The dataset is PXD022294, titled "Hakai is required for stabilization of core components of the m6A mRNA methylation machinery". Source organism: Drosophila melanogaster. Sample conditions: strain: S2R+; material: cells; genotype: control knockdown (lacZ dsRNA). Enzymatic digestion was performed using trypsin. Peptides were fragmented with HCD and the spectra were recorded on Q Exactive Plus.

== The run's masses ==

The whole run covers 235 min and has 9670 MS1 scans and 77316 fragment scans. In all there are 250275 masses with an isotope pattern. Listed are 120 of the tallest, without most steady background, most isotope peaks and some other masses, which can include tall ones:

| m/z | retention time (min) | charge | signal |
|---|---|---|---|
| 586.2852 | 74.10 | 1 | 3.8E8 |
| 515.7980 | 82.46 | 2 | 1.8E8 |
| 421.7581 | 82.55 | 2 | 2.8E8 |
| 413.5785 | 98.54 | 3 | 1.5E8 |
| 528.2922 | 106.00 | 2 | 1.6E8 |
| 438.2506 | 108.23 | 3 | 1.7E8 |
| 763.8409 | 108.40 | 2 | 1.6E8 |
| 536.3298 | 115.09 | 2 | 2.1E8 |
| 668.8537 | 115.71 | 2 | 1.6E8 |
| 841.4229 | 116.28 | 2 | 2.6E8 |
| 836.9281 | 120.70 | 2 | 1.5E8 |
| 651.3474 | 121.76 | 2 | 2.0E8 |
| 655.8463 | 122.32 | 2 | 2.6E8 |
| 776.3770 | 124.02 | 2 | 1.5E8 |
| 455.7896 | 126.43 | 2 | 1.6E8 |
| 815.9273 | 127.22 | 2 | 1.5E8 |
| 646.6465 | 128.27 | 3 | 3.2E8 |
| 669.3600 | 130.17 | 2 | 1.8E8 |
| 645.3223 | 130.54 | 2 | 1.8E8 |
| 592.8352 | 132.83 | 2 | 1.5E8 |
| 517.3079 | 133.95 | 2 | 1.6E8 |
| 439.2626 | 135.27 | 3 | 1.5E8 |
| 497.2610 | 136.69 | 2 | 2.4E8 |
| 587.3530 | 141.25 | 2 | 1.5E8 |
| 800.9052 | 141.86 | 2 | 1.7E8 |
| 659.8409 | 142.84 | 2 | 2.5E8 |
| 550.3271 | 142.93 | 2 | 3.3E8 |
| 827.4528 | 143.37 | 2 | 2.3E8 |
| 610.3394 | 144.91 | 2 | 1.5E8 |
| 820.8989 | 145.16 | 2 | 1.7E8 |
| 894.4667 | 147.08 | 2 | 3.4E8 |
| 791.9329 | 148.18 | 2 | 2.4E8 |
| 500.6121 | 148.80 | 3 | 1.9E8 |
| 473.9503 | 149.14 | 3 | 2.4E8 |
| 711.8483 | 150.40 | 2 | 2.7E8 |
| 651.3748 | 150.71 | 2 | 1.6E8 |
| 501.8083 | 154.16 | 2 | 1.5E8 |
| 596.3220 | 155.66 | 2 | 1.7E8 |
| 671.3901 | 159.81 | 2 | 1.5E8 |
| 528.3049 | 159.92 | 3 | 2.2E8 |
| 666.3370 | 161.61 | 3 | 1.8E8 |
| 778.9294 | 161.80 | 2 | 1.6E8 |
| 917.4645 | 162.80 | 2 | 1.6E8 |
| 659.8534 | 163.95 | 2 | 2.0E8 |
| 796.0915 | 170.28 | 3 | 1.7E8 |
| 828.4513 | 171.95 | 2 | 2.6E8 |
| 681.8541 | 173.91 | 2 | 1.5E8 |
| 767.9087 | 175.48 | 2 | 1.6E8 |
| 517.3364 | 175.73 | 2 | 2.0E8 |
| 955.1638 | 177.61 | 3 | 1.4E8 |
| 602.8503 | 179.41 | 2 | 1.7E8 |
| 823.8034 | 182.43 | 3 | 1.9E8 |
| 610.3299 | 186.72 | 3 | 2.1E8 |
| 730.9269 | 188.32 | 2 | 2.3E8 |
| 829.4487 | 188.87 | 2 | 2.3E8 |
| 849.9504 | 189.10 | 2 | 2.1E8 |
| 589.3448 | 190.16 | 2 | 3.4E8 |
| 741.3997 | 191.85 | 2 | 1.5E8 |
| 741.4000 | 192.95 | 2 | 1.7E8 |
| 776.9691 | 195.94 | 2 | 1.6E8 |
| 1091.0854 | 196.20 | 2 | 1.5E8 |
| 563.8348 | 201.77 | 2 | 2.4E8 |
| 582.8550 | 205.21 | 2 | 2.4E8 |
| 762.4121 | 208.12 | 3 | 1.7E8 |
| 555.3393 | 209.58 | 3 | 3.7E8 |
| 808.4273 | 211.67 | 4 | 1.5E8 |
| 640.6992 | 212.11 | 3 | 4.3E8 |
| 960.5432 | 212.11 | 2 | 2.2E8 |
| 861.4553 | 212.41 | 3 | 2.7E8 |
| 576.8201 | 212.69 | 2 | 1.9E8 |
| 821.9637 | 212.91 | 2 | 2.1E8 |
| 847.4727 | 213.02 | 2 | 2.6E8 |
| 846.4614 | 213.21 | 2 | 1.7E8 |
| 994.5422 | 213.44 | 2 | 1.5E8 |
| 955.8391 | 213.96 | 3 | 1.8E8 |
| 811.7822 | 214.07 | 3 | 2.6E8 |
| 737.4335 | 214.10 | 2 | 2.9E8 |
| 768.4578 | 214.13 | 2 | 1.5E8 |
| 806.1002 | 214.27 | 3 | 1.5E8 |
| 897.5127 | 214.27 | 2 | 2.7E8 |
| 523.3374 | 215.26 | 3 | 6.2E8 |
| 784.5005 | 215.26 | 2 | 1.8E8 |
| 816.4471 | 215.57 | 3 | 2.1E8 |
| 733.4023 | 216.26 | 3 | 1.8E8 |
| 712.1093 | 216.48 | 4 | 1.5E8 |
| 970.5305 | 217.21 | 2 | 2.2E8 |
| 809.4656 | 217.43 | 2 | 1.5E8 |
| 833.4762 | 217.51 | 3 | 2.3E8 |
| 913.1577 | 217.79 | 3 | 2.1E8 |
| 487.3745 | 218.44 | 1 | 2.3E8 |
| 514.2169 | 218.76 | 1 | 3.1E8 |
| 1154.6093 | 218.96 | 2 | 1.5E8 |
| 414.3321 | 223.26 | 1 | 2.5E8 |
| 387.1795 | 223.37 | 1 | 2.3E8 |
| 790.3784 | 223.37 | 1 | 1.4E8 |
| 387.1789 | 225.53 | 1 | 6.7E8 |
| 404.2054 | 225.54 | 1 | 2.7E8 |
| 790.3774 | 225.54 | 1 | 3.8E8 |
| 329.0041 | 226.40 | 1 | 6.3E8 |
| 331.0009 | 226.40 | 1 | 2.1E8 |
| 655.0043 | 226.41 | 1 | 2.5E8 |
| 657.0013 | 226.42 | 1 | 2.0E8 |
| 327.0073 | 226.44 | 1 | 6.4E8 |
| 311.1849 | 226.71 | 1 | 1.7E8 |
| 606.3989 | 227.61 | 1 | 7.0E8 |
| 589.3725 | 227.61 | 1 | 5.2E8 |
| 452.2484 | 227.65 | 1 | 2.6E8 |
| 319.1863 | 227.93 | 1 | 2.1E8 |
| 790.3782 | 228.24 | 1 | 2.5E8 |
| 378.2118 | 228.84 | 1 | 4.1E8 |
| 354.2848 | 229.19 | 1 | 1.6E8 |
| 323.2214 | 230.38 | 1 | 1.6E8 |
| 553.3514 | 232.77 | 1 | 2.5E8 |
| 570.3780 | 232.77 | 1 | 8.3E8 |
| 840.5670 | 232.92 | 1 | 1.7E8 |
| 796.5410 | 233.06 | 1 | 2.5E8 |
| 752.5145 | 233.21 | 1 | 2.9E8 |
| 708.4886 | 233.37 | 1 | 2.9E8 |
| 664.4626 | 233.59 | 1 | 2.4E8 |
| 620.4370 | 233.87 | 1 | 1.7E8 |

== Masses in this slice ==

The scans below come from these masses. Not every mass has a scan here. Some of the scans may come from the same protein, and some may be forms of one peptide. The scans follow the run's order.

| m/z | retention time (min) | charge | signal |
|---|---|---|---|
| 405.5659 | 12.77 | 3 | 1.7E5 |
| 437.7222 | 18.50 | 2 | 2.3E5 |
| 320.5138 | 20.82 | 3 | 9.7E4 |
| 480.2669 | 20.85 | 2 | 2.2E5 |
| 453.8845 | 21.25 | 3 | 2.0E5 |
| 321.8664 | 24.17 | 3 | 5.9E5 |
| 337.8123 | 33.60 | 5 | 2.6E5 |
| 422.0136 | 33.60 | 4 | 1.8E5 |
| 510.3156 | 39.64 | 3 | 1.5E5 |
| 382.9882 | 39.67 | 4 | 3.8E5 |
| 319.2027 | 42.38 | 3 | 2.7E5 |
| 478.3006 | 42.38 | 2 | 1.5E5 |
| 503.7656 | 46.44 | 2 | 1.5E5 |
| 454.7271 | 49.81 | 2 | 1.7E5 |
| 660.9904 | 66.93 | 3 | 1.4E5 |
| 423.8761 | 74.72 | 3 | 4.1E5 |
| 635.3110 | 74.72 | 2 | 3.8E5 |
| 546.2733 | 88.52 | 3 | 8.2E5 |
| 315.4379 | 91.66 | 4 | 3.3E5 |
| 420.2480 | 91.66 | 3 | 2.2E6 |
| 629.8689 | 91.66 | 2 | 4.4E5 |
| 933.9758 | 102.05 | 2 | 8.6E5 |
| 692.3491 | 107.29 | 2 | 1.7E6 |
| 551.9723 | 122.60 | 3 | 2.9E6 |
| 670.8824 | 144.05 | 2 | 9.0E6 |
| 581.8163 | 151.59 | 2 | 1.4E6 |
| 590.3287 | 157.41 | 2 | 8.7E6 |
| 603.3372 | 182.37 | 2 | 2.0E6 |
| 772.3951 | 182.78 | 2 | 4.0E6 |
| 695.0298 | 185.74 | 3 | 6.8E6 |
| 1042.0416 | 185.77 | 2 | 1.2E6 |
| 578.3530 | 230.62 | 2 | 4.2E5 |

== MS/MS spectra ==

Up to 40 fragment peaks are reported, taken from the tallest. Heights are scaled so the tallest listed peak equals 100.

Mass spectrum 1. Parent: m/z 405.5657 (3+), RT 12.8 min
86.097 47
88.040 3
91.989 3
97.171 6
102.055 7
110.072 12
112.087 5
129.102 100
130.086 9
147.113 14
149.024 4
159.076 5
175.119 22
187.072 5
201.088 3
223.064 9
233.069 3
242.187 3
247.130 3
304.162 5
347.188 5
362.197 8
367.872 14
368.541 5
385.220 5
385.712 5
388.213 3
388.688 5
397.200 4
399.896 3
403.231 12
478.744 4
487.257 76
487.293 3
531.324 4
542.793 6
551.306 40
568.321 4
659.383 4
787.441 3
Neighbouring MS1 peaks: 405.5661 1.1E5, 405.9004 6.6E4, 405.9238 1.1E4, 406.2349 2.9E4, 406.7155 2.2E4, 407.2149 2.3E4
Interpreted peaks: 175.119 = y1 +R, 304.162 = y2 +E, 403.231 = y3 +V, 531.324 = y4 +K, 659.383 = y5 +Q, 787.441 = y6 +Q, 487.257 = y8^2+ +GE, 551.306 = y9^2+ +K, 367.872 = y9^3+, 242.187 = b2 +IK, 385.220 = y3-H2O, 385.712 = y6-NH3^2+, 478.744 = y8-NH3^2+, 542.793 = y9-NH3^2+, 399.896 = p-NH3^3+, 159.076 = GE-CO internal, 187.072 = GE internal, 86.097 = imm. L/I, 102.055 = imm. E, 112.087 = imm. R-NH3
Call: IKGEQQKVER (near certain)
Source protein: FI19710p1 (CG7706-RA, H9ZJL7)

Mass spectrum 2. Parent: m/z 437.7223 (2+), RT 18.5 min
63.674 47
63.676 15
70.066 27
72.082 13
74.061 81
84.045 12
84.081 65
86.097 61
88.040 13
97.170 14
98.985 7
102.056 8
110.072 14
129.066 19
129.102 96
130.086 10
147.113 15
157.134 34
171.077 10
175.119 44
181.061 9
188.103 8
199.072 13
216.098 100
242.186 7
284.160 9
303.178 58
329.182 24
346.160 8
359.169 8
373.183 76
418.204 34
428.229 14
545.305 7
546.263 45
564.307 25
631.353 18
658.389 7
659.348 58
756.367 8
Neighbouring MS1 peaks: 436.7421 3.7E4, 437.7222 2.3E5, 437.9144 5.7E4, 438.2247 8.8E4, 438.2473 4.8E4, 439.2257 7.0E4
Interpreted peaks: 175.119 = y1 +R, 303.178 = y2 +Q, 418.204 = y3 +D, 546.263 = y4 +Q, 659.348 = y5 +L, 216.098 = b2 +TN, 329.182 = b3 +L, 756.367 = y6-NH3, 199.072 = b2-NH3, 74.061 = a1, 188.103 = a2, 84.045 = imm. Q-NH3, 86.097 = imm. L/I, 88.040 = imm. D
Call: TNLQDQR (near certain)
Source protein: Protein ELYS homolog (Elys, Q9VWE6)

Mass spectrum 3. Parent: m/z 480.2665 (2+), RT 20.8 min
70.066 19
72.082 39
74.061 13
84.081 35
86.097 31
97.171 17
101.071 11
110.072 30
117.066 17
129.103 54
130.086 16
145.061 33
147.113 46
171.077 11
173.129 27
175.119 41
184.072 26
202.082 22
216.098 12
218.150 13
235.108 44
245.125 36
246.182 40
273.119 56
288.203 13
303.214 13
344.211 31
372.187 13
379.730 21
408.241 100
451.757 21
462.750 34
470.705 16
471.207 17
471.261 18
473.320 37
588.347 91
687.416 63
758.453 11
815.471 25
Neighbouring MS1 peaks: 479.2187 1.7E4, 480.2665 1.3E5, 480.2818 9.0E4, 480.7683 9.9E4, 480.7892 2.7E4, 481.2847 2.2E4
Interpreted peaks: 175.119 = y1 +R, 303.214 = y2 +K, 473.320 = y4 +AV, 588.347 = y5 +D, 687.416 = y6 +V, 344.211 = y6^2+, 758.453 = y7 +A, 379.730 = y7^2+, 815.471 = y8 +G, 408.241 = y8^2+, 451.757 = y9^2+ +S, 145.061 = b2 +GS, 202.082 = b3 +G, 273.119 = b4 +A, 372.187 = b5 +V, 184.072 = b3-H2O, 117.066 = a2, 245.125 = a4, 471.261 = p-H2O^2+, 216.098 = SGA internal, 72.082 = imm. V, 84.081 = imm. K-NH3
Call: GSGAVDAVKR (near certain)
Source protein: Protein ELYS homolog (Elys, Q9VWE6)

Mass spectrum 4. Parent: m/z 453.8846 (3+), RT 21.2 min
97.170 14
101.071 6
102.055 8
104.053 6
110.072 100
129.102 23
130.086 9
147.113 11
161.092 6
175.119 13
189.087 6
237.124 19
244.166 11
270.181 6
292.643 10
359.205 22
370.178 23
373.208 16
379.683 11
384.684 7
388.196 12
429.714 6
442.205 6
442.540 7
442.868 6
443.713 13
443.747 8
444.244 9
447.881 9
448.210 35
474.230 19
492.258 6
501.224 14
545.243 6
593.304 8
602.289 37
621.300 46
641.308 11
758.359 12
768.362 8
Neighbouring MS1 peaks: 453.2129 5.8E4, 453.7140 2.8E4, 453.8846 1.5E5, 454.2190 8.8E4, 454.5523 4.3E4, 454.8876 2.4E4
Interpreted peaks: 175.119 = y1 +R, 359.205 = y3 +SP, 474.230 = y4 +D, 602.289 = y5 +Q, 370.178 = y6^2+ +H, 492.258 = b4, 621.300 = b5 +E, 758.359 = b6 +H, 379.683 = b6^2+, 443.713 = b7^2+ +Q, 501.224 = b8^2+ +D, 292.643 = y5-H2O^2+, 593.304 = a5, 447.881 = p-H2O^3+, 448.210 = p-NH3^3+, 101.071 = imm. Q, 102.055 = imm. E, 110.072 = imm. H
Call: RSFTEHQDSPR (near certain)
Source protein: Protein ELYS homolog (Elys, Q9VWE6)

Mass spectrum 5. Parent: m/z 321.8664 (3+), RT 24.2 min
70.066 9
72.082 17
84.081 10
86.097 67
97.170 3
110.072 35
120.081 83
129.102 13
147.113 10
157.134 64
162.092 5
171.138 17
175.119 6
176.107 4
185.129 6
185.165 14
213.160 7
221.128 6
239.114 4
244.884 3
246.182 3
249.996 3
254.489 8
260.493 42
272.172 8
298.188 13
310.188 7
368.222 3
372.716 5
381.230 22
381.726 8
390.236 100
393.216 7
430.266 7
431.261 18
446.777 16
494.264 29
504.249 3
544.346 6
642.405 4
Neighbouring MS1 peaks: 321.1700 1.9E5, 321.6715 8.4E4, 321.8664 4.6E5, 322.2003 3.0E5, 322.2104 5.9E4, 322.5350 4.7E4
Interpreted peaks: 175.119 = y1 +R, 272.172 = y2 +P, 642.405 = y5 +TLR, 390.236 = y6^2+ +H, 260.493 = y6^3+, 446.777 = y7^2+ +I, 298.188 = y7^3+, 185.129 = b2 +AI, 381.230 = y6-H2O^2+, 381.726 = y6-NH3^2+, 157.134 = a2, 239.114 = HT internal, 70.066 = imm. P, 86.097 = imm. L/I, 110.072 = imm. H
Call: AIHTLRPR (likely)
Source protein: Protein ELYS homolog (Elys, Q9VWE6), if the peptide is right

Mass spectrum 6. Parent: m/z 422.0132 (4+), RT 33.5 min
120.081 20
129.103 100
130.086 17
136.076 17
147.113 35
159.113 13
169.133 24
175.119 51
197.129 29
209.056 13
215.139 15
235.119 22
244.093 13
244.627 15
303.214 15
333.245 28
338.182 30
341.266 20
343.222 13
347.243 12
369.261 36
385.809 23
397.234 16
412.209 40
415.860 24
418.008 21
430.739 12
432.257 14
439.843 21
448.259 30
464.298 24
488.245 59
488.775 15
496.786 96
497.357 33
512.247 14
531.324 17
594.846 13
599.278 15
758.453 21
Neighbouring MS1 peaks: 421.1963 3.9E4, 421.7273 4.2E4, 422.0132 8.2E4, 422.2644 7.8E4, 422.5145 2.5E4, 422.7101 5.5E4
Interpreted peaks: 175.119 = y1 +R, 303.214 = y2 +K, 432.257 = y3 +E, 531.324 = y4 +V, 758.453 = y6 +QV, 448.259 = y7^2+ +H, 496.786 = y8^2+ +P, 594.846 = y10^2+ +PV, 369.261 = b3 +RIV, 497.357 = b4 +K, 347.243 = b6^2+ +PV, 464.298 = b8^2+ +PH, 341.266 = a3
Call: RIVKPVPHQVVEKR (near certain)
Source protein: Protein ELYS homolog (Elys, Q9VWE6)

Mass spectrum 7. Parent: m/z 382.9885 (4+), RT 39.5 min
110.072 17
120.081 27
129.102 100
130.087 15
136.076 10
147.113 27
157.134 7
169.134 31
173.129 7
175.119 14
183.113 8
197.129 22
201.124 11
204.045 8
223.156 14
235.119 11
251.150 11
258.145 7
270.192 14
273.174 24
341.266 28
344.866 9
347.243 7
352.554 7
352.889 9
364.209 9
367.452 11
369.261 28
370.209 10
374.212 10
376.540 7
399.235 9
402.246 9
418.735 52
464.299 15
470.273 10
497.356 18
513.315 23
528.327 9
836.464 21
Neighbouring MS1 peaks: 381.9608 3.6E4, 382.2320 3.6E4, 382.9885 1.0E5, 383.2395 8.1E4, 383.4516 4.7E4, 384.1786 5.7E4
Against scan 6, the neutral mass is about 156.10 Da lighter. Shared peaks include scan 6's b3, b4, b6^2+ and b8^2+. Shifted by that mass, divided by the ion's charge: that scan's y2 to 147.113 (y1 here), y7^2+ to 370.209 (y6^2+ here), y8^2+ to 418.735 (y7^2+ here).
Interpreted peaks: 147.113 = y1 +K, 370.209 = y6^2+, 836.464 = y7 +P, 418.735 = y7^2+, 344.866 = y9^3+ +PV, 270.192 = b2 +RI, 369.261 = b3 +V, 497.356 = b4 +K, 347.243 = b6^2+ +PV, 464.299 = b8^2+ +PH, 528.327 = b9^2+ +Q, 352.554 = b9^3+, 129.102 = y1-H2O, 130.087 = y1-NH3, 258.145 = y2-H2O, 341.266 = a3, 169.134 = PV-CO internal, 197.129 = PV internal, 235.119 = PH internal, 110.072 = imm. H, 352.889 = b9^3+ 13C
Call: RIVKPVPHQVVEK (near certain)
Source protein: Protein ELYS homolog (Elys, Q9VWE6)

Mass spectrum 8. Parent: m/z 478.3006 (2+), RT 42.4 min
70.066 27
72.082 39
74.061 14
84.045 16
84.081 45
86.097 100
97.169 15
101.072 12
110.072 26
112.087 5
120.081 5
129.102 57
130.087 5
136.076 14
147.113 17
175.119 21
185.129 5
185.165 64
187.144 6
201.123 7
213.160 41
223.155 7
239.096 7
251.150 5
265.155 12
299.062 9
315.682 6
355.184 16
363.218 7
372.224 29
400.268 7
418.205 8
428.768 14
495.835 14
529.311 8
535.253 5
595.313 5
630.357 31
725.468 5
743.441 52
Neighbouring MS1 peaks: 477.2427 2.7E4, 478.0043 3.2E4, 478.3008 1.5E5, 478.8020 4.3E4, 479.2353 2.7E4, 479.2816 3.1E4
Interpreted peaks: 175.119 = y1 +R, 400.268 = y3 +KP, 529.311 = y4 +E, 630.357 = y5 +T, 315.682 = y5^2+, 743.441 = y6 +I, 372.224 = y6^2+, 428.768 = y7^2+ +I, 213.160 = b2 +VI, 363.218 = y6-H2O^2+, 185.165 = a2, 70.066 = imm. P, 72.082 = imm. V, 74.061 = imm. T, 84.045 = imm. E-H2O, 84.081 = imm. K-NH3, 86.097 = imm. L/I, 112.087 = imm. R-NH3
Call: VIITEKPR (very likely)
Source protein: FI19710p1 (CG7706-RA, H9ZJL7)

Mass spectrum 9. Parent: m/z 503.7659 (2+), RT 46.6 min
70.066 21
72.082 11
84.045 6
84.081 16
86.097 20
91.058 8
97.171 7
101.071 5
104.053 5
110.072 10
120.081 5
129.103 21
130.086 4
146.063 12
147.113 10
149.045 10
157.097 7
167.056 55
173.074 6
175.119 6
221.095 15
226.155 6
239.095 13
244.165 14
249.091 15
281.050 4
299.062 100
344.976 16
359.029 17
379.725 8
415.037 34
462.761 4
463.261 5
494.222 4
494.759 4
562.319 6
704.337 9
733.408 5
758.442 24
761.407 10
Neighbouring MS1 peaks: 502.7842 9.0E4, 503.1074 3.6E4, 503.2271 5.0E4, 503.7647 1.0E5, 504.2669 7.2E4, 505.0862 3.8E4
Interpreted peaks: 147.113 = y1 +K, 562.319 = y5, 758.442 = y7 +PV, 379.725 = y7^2+, 249.091 = b2 +M[Oxidation]T, 129.103 = y1-H2O, 130.086 = y1-NH3, 221.095 = a2, 494.759 = p-H2O^2+, 70.066 = imm. P, 72.082 = imm. V, 84.045 = imm. Q-NH3, 84.081 = imm. K-NH3, 86.097 = imm. L/I, 101.071 = imm. Q, 104.053 = imm. M
Call: M[Oxidation]TPVSIQSK (very likely)
Source protein: Protein ELYS homolog (Elys, Q9VWE6)

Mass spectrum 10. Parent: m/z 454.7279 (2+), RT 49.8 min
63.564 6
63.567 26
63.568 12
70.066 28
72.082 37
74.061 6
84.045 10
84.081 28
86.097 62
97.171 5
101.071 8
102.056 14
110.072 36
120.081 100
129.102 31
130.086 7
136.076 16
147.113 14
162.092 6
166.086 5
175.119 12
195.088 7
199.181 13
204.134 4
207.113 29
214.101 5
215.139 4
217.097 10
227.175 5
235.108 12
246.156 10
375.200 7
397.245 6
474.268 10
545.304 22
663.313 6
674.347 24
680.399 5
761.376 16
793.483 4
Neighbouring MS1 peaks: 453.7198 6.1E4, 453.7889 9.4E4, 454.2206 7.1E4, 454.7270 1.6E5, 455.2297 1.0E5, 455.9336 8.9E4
Interpreted peaks: 175.119 = y1 +R, 246.156 = y2 +A, 375.200 = y3 +E, 474.268 = y4 +V, 545.304 = y5 +A, 674.347 = y6 +E, 761.376 = y7 +S, 235.108 = b2 +FS, 217.097 = b2-H2O, 207.113 = a2, 72.082 = imm. V, 84.045 = imm. E-H2O, 102.056 = imm. E, 120.081 = imm. F
Call: FSEAVEAR (near certain)
Source protein: Mannosyl-oligosaccharide alpha-1,2-mannosidase IA (alpha-Man-Ia, P53624)

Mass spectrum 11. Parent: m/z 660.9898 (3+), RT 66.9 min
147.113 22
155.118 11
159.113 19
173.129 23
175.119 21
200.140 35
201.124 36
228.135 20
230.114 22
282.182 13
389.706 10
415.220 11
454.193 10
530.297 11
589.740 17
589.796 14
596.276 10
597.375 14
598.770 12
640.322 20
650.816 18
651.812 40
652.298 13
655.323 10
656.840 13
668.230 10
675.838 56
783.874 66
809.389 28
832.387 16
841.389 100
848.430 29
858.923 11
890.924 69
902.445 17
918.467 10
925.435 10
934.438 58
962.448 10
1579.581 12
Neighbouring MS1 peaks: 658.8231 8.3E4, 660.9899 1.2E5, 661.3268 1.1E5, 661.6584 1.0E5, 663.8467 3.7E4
Interpreted peaks: 147.113 = y1 +K, 589.796 = y11^2+, 640.322 = y12^2+ +T, 675.838 = y13^2+ +A, 783.874 = y15^2+ +SE, 841.389 = y16^2+ +D, 890.924 = y17^2+ +V, 934.438 = y18^2+ +S, 201.124 = b2 +LS, 415.220 = b4 +VD, 809.389 = y16-CH4SO^2+, 832.387 = y16-H2O^2+, 858.923 = y17-CH4SO^2+, 902.445 = y18-CH4SO^2+, 925.435 = y18-H2O^2+, 282.182 = b3-H2O, 173.129 = a2
Call: LSVDSEATSSRPGTPTM[Oxidation]TK (near certain)
Source protein: Protein ELYS homolog (Elys, Q9VWE6)

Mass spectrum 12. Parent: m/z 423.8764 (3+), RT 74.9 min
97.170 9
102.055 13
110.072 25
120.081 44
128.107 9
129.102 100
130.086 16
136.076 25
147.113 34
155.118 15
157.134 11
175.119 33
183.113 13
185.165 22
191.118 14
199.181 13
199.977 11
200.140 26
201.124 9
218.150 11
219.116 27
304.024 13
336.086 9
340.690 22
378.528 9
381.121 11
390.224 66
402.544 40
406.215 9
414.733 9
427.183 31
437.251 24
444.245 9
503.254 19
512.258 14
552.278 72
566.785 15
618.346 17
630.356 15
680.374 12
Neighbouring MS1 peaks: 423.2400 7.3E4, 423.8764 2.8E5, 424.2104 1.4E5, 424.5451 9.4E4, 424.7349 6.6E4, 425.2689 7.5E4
Interpreted peaks: 175.119 = y1 +R, 437.251 = y3 +YV, 552.278 = y4 +D, 680.374 = y5 +K, 340.690 = y5^2+, 390.224 = y6^2+ +V, 512.258 = y8^2+ +ED, 503.254 = y8-H2O^2+, 183.113 = b2-CH4SO, 427.183 = b4-CH4SO, 219.116 = a2, 402.544 = p-CH4SO^3+, 102.055 = imm. E, 136.076 = imm. Y
Call: M[Oxidation]VEDVKDYVR (near certain)
Source protein: Protein ELYS homolog (Elys, Q9VWE6)

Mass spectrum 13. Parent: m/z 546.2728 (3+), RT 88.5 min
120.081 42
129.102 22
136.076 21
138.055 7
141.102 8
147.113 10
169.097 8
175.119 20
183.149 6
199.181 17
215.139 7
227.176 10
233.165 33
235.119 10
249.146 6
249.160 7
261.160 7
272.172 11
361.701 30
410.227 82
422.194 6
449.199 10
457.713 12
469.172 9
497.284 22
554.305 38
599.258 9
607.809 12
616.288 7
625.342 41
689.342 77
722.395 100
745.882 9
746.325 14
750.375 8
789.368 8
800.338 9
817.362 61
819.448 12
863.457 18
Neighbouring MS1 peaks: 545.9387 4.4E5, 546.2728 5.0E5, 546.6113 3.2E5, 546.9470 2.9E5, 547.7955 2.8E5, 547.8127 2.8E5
Interpreted peaks: 175.119 = y1 +R, 272.172 = y2 +P, 497.284 = y4 +PQ, 249.146 = y4^2+, 554.305 = y5 +G, 625.342 = y6 +A, 722.395 = y7 +P, 361.701 = y7^2+, 819.448 = y8 +P, 410.227 = y8^2+, 599.258 = b5, 746.325 = b6 +F, 817.362 = b7 +A, 457.713 = b8^2+ +P, 800.338 = b7-NH3, 449.199 = b8-NH3^2+, 789.368 = a7, 141.102 = AP-CO internal, 169.097 = AP internal, 235.119 = PH internal, 616.288 = PHYFA internal, 120.081 = imm. F, 136.076 = imm. Y
Call: NSPHYFAPPAGPQPR at M+1 (near certain)
Source protein: Protein ELYS homolog (Elys, Q9VWE6)

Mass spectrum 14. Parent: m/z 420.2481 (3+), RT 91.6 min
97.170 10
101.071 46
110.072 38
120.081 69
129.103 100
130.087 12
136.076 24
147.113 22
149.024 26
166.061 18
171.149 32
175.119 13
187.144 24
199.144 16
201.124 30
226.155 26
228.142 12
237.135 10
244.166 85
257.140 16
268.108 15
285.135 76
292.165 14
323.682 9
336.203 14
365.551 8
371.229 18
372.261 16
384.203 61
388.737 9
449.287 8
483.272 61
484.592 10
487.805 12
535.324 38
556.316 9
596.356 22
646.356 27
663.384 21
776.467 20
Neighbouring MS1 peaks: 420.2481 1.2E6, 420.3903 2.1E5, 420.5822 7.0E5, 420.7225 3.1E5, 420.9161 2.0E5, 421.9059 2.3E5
Interpreted peaks: 147.113 = y1 +K, 244.166 = y2 +P, 372.261 = y3 +K, 535.324 = y4 +Y, 663.384 = y5 +Q, 776.467 = y6 +L, 388.737 = y6^2+, 487.805 = y8^2+ +VV, 371.229 = y9^3+ +H, 285.135 = b2 +FH, 384.203 = b3 +V, 483.272 = b4 +V, 596.356 = b5 +L, 129.103 = y1-H2O, 130.087 = y1-NH3, 226.155 = y2-H2O, 646.356 = y5-NH3, 323.682 = y5-NH3^2+, 257.140 = a2, 171.149 = VV-CO internal, 199.144 = VV internal, 237.135 = HV internal, 292.165 = YK internal, 336.203 = HVV internal, 449.287 = HVVL internal, 101.071 = imm. Q, 110.072 = imm. H, 120.081 = imm. F, 136.076 = imm. Y
Call: FHVVLQYKPK (near certain)
Source protein: FI19710p1 (CG7706-RA, H9ZJL7)

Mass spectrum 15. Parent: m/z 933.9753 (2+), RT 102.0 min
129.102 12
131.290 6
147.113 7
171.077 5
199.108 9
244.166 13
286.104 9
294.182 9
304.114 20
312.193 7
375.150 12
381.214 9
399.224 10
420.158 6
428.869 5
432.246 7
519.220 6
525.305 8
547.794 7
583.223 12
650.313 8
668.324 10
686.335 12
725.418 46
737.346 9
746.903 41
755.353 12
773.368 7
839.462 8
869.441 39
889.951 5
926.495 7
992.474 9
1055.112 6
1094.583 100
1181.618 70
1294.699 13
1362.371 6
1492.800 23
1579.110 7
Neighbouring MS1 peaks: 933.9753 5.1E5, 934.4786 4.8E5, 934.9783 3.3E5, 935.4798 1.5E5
Interpreted peaks: 147.113 = y1 +K, 244.166 = y2 +P, 432.246 = y4 +ST, 725.418 = y7 +PPV, 839.462 = y8 +N, 926.495 = y9 +S, 1094.583 = y11 +PA, 547.794 = y11^2+, 1181.618 = y12 +S, 1294.699 = y13 +L, 1492.800 = y15 +PT, 746.903 = y15^2+, 304.114 = b3 +STD, 375.150 = b4 +A, 686.335 = b7 +PTL, 773.368 = b8 +S, 129.102 = y1-H2O, 171.077 = b2-H2O, 286.104 = b3-H2O, 668.324 = b7-H2O, 755.353 = b8-H2O, 199.108 = PT internal, 294.182 = PPV internal, 312.193 = PTL internal, 381.214 = PPVS internal, 399.224 = PTLS internal
Call: STDAPTLSPASNPPVSTPK (near certain)
Source protein: Protein ELYS homolog (Elys, Q9VWE6)

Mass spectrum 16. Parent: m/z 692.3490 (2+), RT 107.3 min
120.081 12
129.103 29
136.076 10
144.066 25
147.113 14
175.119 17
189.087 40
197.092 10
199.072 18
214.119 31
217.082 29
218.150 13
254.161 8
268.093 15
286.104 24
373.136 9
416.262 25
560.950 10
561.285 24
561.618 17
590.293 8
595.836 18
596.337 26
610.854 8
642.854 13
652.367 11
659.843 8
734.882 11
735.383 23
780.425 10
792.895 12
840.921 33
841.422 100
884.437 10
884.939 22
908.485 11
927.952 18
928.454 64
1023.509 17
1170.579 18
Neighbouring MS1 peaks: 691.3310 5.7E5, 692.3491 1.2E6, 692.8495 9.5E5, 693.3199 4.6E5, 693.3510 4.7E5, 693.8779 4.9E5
Interpreted peaks: 147.113 = y1 +K, 218.150 = y2 +A, 652.367 = y6, 780.425 = y7 +Q, 908.485 = y8 +Q, 1023.509 = y9 +D, 1170.579 = y10 +F, 214.119 = b2 +VN, 129.103 = y1-H2O, 197.092 = b2-NH3, 120.081 = imm. F
Call: VNFDQQTSFVAK (near certain)
Source protein: Protein disabled (Dab, P98081)

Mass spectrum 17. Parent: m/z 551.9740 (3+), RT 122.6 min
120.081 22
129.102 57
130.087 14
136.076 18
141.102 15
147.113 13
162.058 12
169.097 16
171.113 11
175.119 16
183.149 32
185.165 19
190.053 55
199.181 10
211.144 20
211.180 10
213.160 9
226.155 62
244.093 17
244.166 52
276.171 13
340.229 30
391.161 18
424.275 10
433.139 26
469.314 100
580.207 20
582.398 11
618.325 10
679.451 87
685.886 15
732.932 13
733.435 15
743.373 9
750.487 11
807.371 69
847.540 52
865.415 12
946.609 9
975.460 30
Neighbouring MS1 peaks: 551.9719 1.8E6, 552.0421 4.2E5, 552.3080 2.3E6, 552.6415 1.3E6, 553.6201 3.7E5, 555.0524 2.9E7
Interpreted peaks: 147.113 = y1 +K, 244.166 = y2 +P, 469.314 = y4 +PK, 582.398 = y5 +L, 679.451 = y6 +P, 340.229 = y6^2+, 750.487 = y7 +A, 847.540 = y8 +P, 424.275 = y8^2+, 946.609 = y9 +V, 732.932 = y13^2+, 190.053 = b1 +[Acetyl]-M[Oxidation], 433.139 = b3 +NE, 580.207 = b4 +F, 807.371 = b6 +KV, 975.460 = b8 +PA, 129.102 = y1-H2O, 130.087 = y1-NH3, 226.155 = y2-H2O, 743.373 = b6-CH4SO, 162.058 = a1, 141.102 = PA-CO internal, 169.097 = PA internal, 183.149 = PL-CO internal, 211.144 = PL internal, 244.093 = NE internal, 276.171 = FK internal, 391.161 = NEF internal, 120.081 = imm. F, 733.435 = y13^2+ 13C
Call: [Acetyl]-M[Oxidation]NEFKVPAPLPKPK (near certain)
Source protein: FI19710p1 (CG7706-RA, H9ZJL7)

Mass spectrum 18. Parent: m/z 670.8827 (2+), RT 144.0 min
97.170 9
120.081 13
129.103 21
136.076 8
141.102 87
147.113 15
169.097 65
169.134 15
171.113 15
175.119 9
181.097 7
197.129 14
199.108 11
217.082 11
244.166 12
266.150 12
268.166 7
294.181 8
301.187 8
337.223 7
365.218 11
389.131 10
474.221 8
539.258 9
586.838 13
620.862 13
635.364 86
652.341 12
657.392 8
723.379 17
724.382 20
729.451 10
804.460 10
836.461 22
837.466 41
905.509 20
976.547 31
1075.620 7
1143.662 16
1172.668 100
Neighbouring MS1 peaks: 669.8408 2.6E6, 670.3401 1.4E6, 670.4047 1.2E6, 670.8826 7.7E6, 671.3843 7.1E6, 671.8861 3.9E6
Interpreted peaks: 147.113 = y1 +K, 244.166 = y2 +P, 301.187 = y3 +G, 657.392 = y7, 804.460 = y8 +F, 905.509 = y9 +T, 976.547 = y10 +A, 1075.620 = y11 +V, 1172.668 = y12 +P, 586.838 = y12^2+, 635.364 = y13^2+ +P, 169.097 = b2 +AP, 266.150 = b3 +P, 365.218 = b4 +V, 129.103 = y1-H2O, 141.102 = a2, 337.223 = a4, 169.134 = PV-CO internal, 171.113 = VA internal, 197.129 = PV internal, 268.166 = PVA internal, 294.181 = PPV internal, 120.081 = imm. F
Call: APPVATFTALAGPK (near certain)
Source protein: Protein ELYS homolog (Elys, Q9VWE6)
Apparently also in the isolation window: TDDGILALSNYR (2+, m/z 669.34): 175.119 = y1, 217.082 = b2, 389.131 = b4, 539.258 = y4, 652.341 = y5, 723.379 = y6, 836.461 = y7

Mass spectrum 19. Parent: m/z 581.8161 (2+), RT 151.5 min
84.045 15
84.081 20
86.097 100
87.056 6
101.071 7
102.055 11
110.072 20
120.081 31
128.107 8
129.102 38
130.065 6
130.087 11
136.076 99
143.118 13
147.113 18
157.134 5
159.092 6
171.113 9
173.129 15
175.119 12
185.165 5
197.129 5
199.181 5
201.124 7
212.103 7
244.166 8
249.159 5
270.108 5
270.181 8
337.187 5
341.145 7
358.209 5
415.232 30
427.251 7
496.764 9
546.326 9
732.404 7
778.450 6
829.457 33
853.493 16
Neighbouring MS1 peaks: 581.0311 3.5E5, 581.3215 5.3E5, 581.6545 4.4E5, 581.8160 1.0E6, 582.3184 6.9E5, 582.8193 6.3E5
Interpreted peaks: 147.113 = y1 +K, 244.166 = y2 +P, 358.209 = y3 +N, 732.404 = y6 +NFL, 829.457 = y7 +P, 415.232 = y7^2+, 496.764 = y8^2+ +Y, 171.113 = b2 +GL, 129.102 = y1-H2O, 130.087 = y1-NH3, 143.118 = a2, 212.103 = PN internal, 84.081 = imm. K-NH3, 86.097 = imm. L/I, 87.056 = imm. N, 120.081 = imm. F, 136.076 = imm. Y
Call: GLYPNFLNPK (near certain)
Source protein: Mannosyl-oligosaccharide alpha-1,2-mannosidase IA (alpha-Man-Ia, P53624)

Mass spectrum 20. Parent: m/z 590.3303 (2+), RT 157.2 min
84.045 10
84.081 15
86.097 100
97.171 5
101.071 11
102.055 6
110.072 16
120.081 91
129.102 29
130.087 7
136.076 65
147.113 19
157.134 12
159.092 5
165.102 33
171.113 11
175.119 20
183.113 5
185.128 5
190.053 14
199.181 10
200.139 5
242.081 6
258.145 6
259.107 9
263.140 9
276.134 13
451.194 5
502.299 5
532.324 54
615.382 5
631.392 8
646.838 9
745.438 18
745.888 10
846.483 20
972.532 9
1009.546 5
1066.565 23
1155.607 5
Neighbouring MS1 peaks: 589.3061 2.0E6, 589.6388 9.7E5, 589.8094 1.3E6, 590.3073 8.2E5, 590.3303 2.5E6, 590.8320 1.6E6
Interpreted peaks: 175.119 = y1 +R, 532.324 = y4 +PFL, 631.392 = y5 +V, 745.438 = y6 +N, 846.483 = y7 +T, 1009.546 = y8 +Y, 1066.565 = y9 +G, 171.113 = b2 +IG, 86.097 = imm. L/I, 120.081 = imm. F, 136.076 = imm. Y
Call: IGYTNVPFLR (near certain)
Source protein: Protein ELYS homolog (Elys, Q9VWE6)

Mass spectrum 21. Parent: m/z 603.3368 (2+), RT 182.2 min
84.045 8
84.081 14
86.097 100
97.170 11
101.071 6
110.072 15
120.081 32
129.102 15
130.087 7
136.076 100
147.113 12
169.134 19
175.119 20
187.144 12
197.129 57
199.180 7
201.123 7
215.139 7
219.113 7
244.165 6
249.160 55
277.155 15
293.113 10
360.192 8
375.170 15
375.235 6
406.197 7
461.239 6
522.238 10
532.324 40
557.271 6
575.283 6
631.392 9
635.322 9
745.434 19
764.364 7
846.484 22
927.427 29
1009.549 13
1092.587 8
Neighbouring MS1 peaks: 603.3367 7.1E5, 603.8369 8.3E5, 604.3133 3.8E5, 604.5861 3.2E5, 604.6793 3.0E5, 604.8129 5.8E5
Relative to scan 20, the neutral mass is about 26.01 Da heavier. Recurring here: that scan's y1, y4, y5, y6, y7 and y8. Shifted by that mass: scan 20's b2 to 197.129.
Interpreted peaks: 175.119 = y1 +R, 532.324 = y4 +PFL, 631.392 = y5 +V, 745.434 = y6 +N, 846.484 = y7 +T, 1009.549 = y8 +Y, 197.129 = b2 +[Delta:H(2)C(2)]-IG, 360.192 = b3 +Y, 461.239 = b4 +T, 575.283 = b5 +N, 557.271 = b5-H2O, 169.134 = a2, 86.097 = imm. L/I, 120.081 = imm. F, 136.076 = imm. Y
Call: [Delta:H(2)C(2)]-IGYTNVPFLR (likely)
Source protein: Protein ELYS homolog (Elys, Q9VWE6), if the peptide is right

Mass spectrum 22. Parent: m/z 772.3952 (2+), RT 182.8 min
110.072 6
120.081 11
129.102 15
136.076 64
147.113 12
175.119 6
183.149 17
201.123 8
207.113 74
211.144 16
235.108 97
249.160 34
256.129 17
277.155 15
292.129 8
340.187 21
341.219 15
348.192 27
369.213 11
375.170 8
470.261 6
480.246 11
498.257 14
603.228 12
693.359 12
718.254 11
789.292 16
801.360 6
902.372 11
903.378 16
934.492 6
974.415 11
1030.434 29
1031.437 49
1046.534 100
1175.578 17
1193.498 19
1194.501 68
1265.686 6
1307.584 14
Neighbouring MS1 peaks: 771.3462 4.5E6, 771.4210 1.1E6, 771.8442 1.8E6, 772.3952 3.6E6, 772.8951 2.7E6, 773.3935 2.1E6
Interpreted peaks: 147.113 = y1 +K, 1046.534 = y8, 1175.578 = y9 +E, 693.359 = y11^2+ +PL, 256.129 = b3 +TGP, 369.213 = b4 +L, 498.257 = b5 +E, 129.102 = y1-H2O, 480.246 = b5-H2O, 341.219 = a4, 470.261 = a5, 340.187 = PLE internal, 801.360 = PFSC[Nethylmaleimide]QL internal, 120.081 = imm. F
Call: TGPLEPFSC[Nethylmaleimide]QLVK (very likely)
Source protein: Protein ELYS homolog (Elys, Q9VWE6)
Apparently also in the isolation window: AYIYGALADC[Nethylmaleimide]C[Nethylmaleimide]K (2+, m/z 770.84): 235.108 = b2, 348.192 = b3, 375.170 = y2, 603.228 = y3, 718.254 = y4, 789.292 = y5, 902.372 = y6, 1030.434 = y8, 1193.498 = y9

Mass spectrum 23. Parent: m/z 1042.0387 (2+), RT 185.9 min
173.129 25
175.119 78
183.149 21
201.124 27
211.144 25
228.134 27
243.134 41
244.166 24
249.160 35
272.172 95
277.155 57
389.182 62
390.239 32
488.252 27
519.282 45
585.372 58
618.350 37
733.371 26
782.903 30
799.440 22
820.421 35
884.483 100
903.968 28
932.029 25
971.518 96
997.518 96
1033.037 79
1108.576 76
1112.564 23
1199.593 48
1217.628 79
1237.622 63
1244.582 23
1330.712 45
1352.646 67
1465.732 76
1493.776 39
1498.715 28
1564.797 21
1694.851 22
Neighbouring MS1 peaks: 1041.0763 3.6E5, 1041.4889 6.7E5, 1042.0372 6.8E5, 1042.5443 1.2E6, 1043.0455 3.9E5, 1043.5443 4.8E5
Interpreted peaks: 175.119 = y1 +R, 272.172 = y2 +P, 585.372 = y5 +LSL, 884.483 = y8 +PSD, 971.518 = y9 +S, 1108.576 = y10 +H, 1237.622 = y11 +E, 1352.646 = y12 +D, 1465.732 = y13 +I, 733.371 = y13^2+, 1564.797 = y14 +V, 782.903 = y14^2+, 903.968 = y16^2+ +LE, 277.155 = b2 +YL, 390.239 = b3 +L, 519.282 = b4 +E, 618.350 = b5 +V, 1112.564 = b9, 1199.593 = b10 +S, 1498.715 = b13 +PSD, 249.160 = a2, 1033.037 = p-H2O^2+, 173.129 = LS-CO internal, 183.149 = LP-CO internal, 201.124 = LS internal, 211.144 = LP internal, 243.134 = LE internal
Call: YLLEVIDEHSPSDLSLPR (near certain)
Source protein: Protein ELYS homolog (Elys, Q9VWE6)

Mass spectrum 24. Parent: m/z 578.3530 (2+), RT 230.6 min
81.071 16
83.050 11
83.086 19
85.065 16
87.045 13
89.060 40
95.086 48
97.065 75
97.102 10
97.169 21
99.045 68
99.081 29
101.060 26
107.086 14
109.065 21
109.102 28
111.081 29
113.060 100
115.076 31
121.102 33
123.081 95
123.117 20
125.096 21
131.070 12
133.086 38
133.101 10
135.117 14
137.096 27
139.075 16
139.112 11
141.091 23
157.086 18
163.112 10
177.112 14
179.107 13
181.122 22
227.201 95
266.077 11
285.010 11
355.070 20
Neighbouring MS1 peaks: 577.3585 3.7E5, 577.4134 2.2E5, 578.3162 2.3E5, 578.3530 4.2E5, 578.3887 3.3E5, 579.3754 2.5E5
Interpreted peaks: none made
Call: unidentified

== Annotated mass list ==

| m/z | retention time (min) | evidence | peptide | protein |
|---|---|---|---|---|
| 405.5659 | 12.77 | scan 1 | IKGEQQKVER | FI19710p1 (H9ZJL7) |
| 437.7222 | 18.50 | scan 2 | TNLQDQR | Elys |
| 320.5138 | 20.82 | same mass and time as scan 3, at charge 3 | GSGAVDAVKR | Elys |
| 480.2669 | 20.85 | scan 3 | GSGAVDAVKR | Elys |
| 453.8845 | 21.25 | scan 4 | RSFTEHQDSPR | Elys |
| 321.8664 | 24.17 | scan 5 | AIHTLRPR (uncertain) | Elys, if the peptide is right |
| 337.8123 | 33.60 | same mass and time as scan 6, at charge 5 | RIVKPVPHQVVEKR | Elys |
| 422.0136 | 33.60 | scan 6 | RIVKPVPHQVVEKR | Elys |
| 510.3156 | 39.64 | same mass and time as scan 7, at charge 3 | RIVKPVPHQVVEK | Elys |
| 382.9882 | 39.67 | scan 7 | RIVKPVPHQVVEK | Elys |
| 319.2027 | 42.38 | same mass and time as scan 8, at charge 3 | VIITEKPR | FI19710p1 (H9ZJL7) |
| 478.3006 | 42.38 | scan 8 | VIITEKPR | FI19710p1 (H9ZJL7) |
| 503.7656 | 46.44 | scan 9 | M[Oxidation]TPVSIQSK | Elys |
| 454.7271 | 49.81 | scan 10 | FSEAVEAR | alpha-Man-Ia |
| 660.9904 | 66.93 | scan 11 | LSVDSEATSSRPGTPTM[Oxidation]TK | Elys |
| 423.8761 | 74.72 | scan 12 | M[Oxidation]VEDVKDYVR | Elys |
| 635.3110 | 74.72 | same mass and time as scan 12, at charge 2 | M[Oxidation]VEDVKDYVR | Elys |
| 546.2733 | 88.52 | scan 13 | NSPHYFAPPAGPQPR at M+1 | Elys |
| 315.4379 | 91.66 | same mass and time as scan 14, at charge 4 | FHVVLQYKPK | FI19710p1 (H9ZJL7) |
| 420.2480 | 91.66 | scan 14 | FHVVLQYKPK | FI19710p1 (H9ZJL7) |
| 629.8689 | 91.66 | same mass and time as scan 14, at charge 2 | FHVVLQYKPK | FI19710p1 (H9ZJL7) |
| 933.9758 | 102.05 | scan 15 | STDAPTLSPASNPPVSTPK | Elys |
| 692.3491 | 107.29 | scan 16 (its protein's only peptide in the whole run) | VNFDQQTSFVAK | Dab (rests on one peptide) |
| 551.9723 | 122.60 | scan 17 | [Acetyl]-M[Oxidation]NEFKVPAPLPKPK | FI19710p1 (H9ZJL7) |
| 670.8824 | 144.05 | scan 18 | APPVATFTALAGPK | Elys |
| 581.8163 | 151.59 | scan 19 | GLYPNFLNPK | alpha-Man-Ia |
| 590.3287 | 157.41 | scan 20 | IGYTNVPFLR | Elys |
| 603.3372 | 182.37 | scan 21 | [Delta:H(2)C(2)]-IGYTNVPFLR (uncertain) | Elys, if the peptide is right |
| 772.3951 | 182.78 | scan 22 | TGPLEPFSC[Nethylmaleimide]QLVK | Elys |
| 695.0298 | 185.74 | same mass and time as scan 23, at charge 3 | YLLEVIDEHSPSDLSLPR | Elys |
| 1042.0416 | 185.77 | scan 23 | YLLEVIDEHSPSDLSLPR | Elys |
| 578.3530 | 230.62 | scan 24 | unassigned | - |

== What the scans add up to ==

- Scans 1, 8, 14 and 17: 4 peptides of FI19710p1 (CG7706-RA, H9ZJL7). These scans cover residues 11-32, 118-127 and 477-486 of its 736 residues.
- Scans 2, 3, 4, 6, 7, 9, 11, 12, 13, 15, 18, 20, 22 and 23: 14 peptides of Protein ELYS homolog (Elys, Q9VWE6). These scans cover residues 988-1000, 1030-1048, 1062-1075, 1084-1090, 1108-1117, 1171-1194, 1273-1287, 1862-1872, 1899-1917, 1925-1942 and 1949-1967 of its 2111 residues. Scans 5 and 21 may belong here too.
- Scans 10 and 19: 2 peptides of Mannosyl-oligosaccharide alpha-1,2-mannosidase IA (alpha-Man-Ia, P53624). These scans cover residues 395-404 and 533-540 of its 667 residues.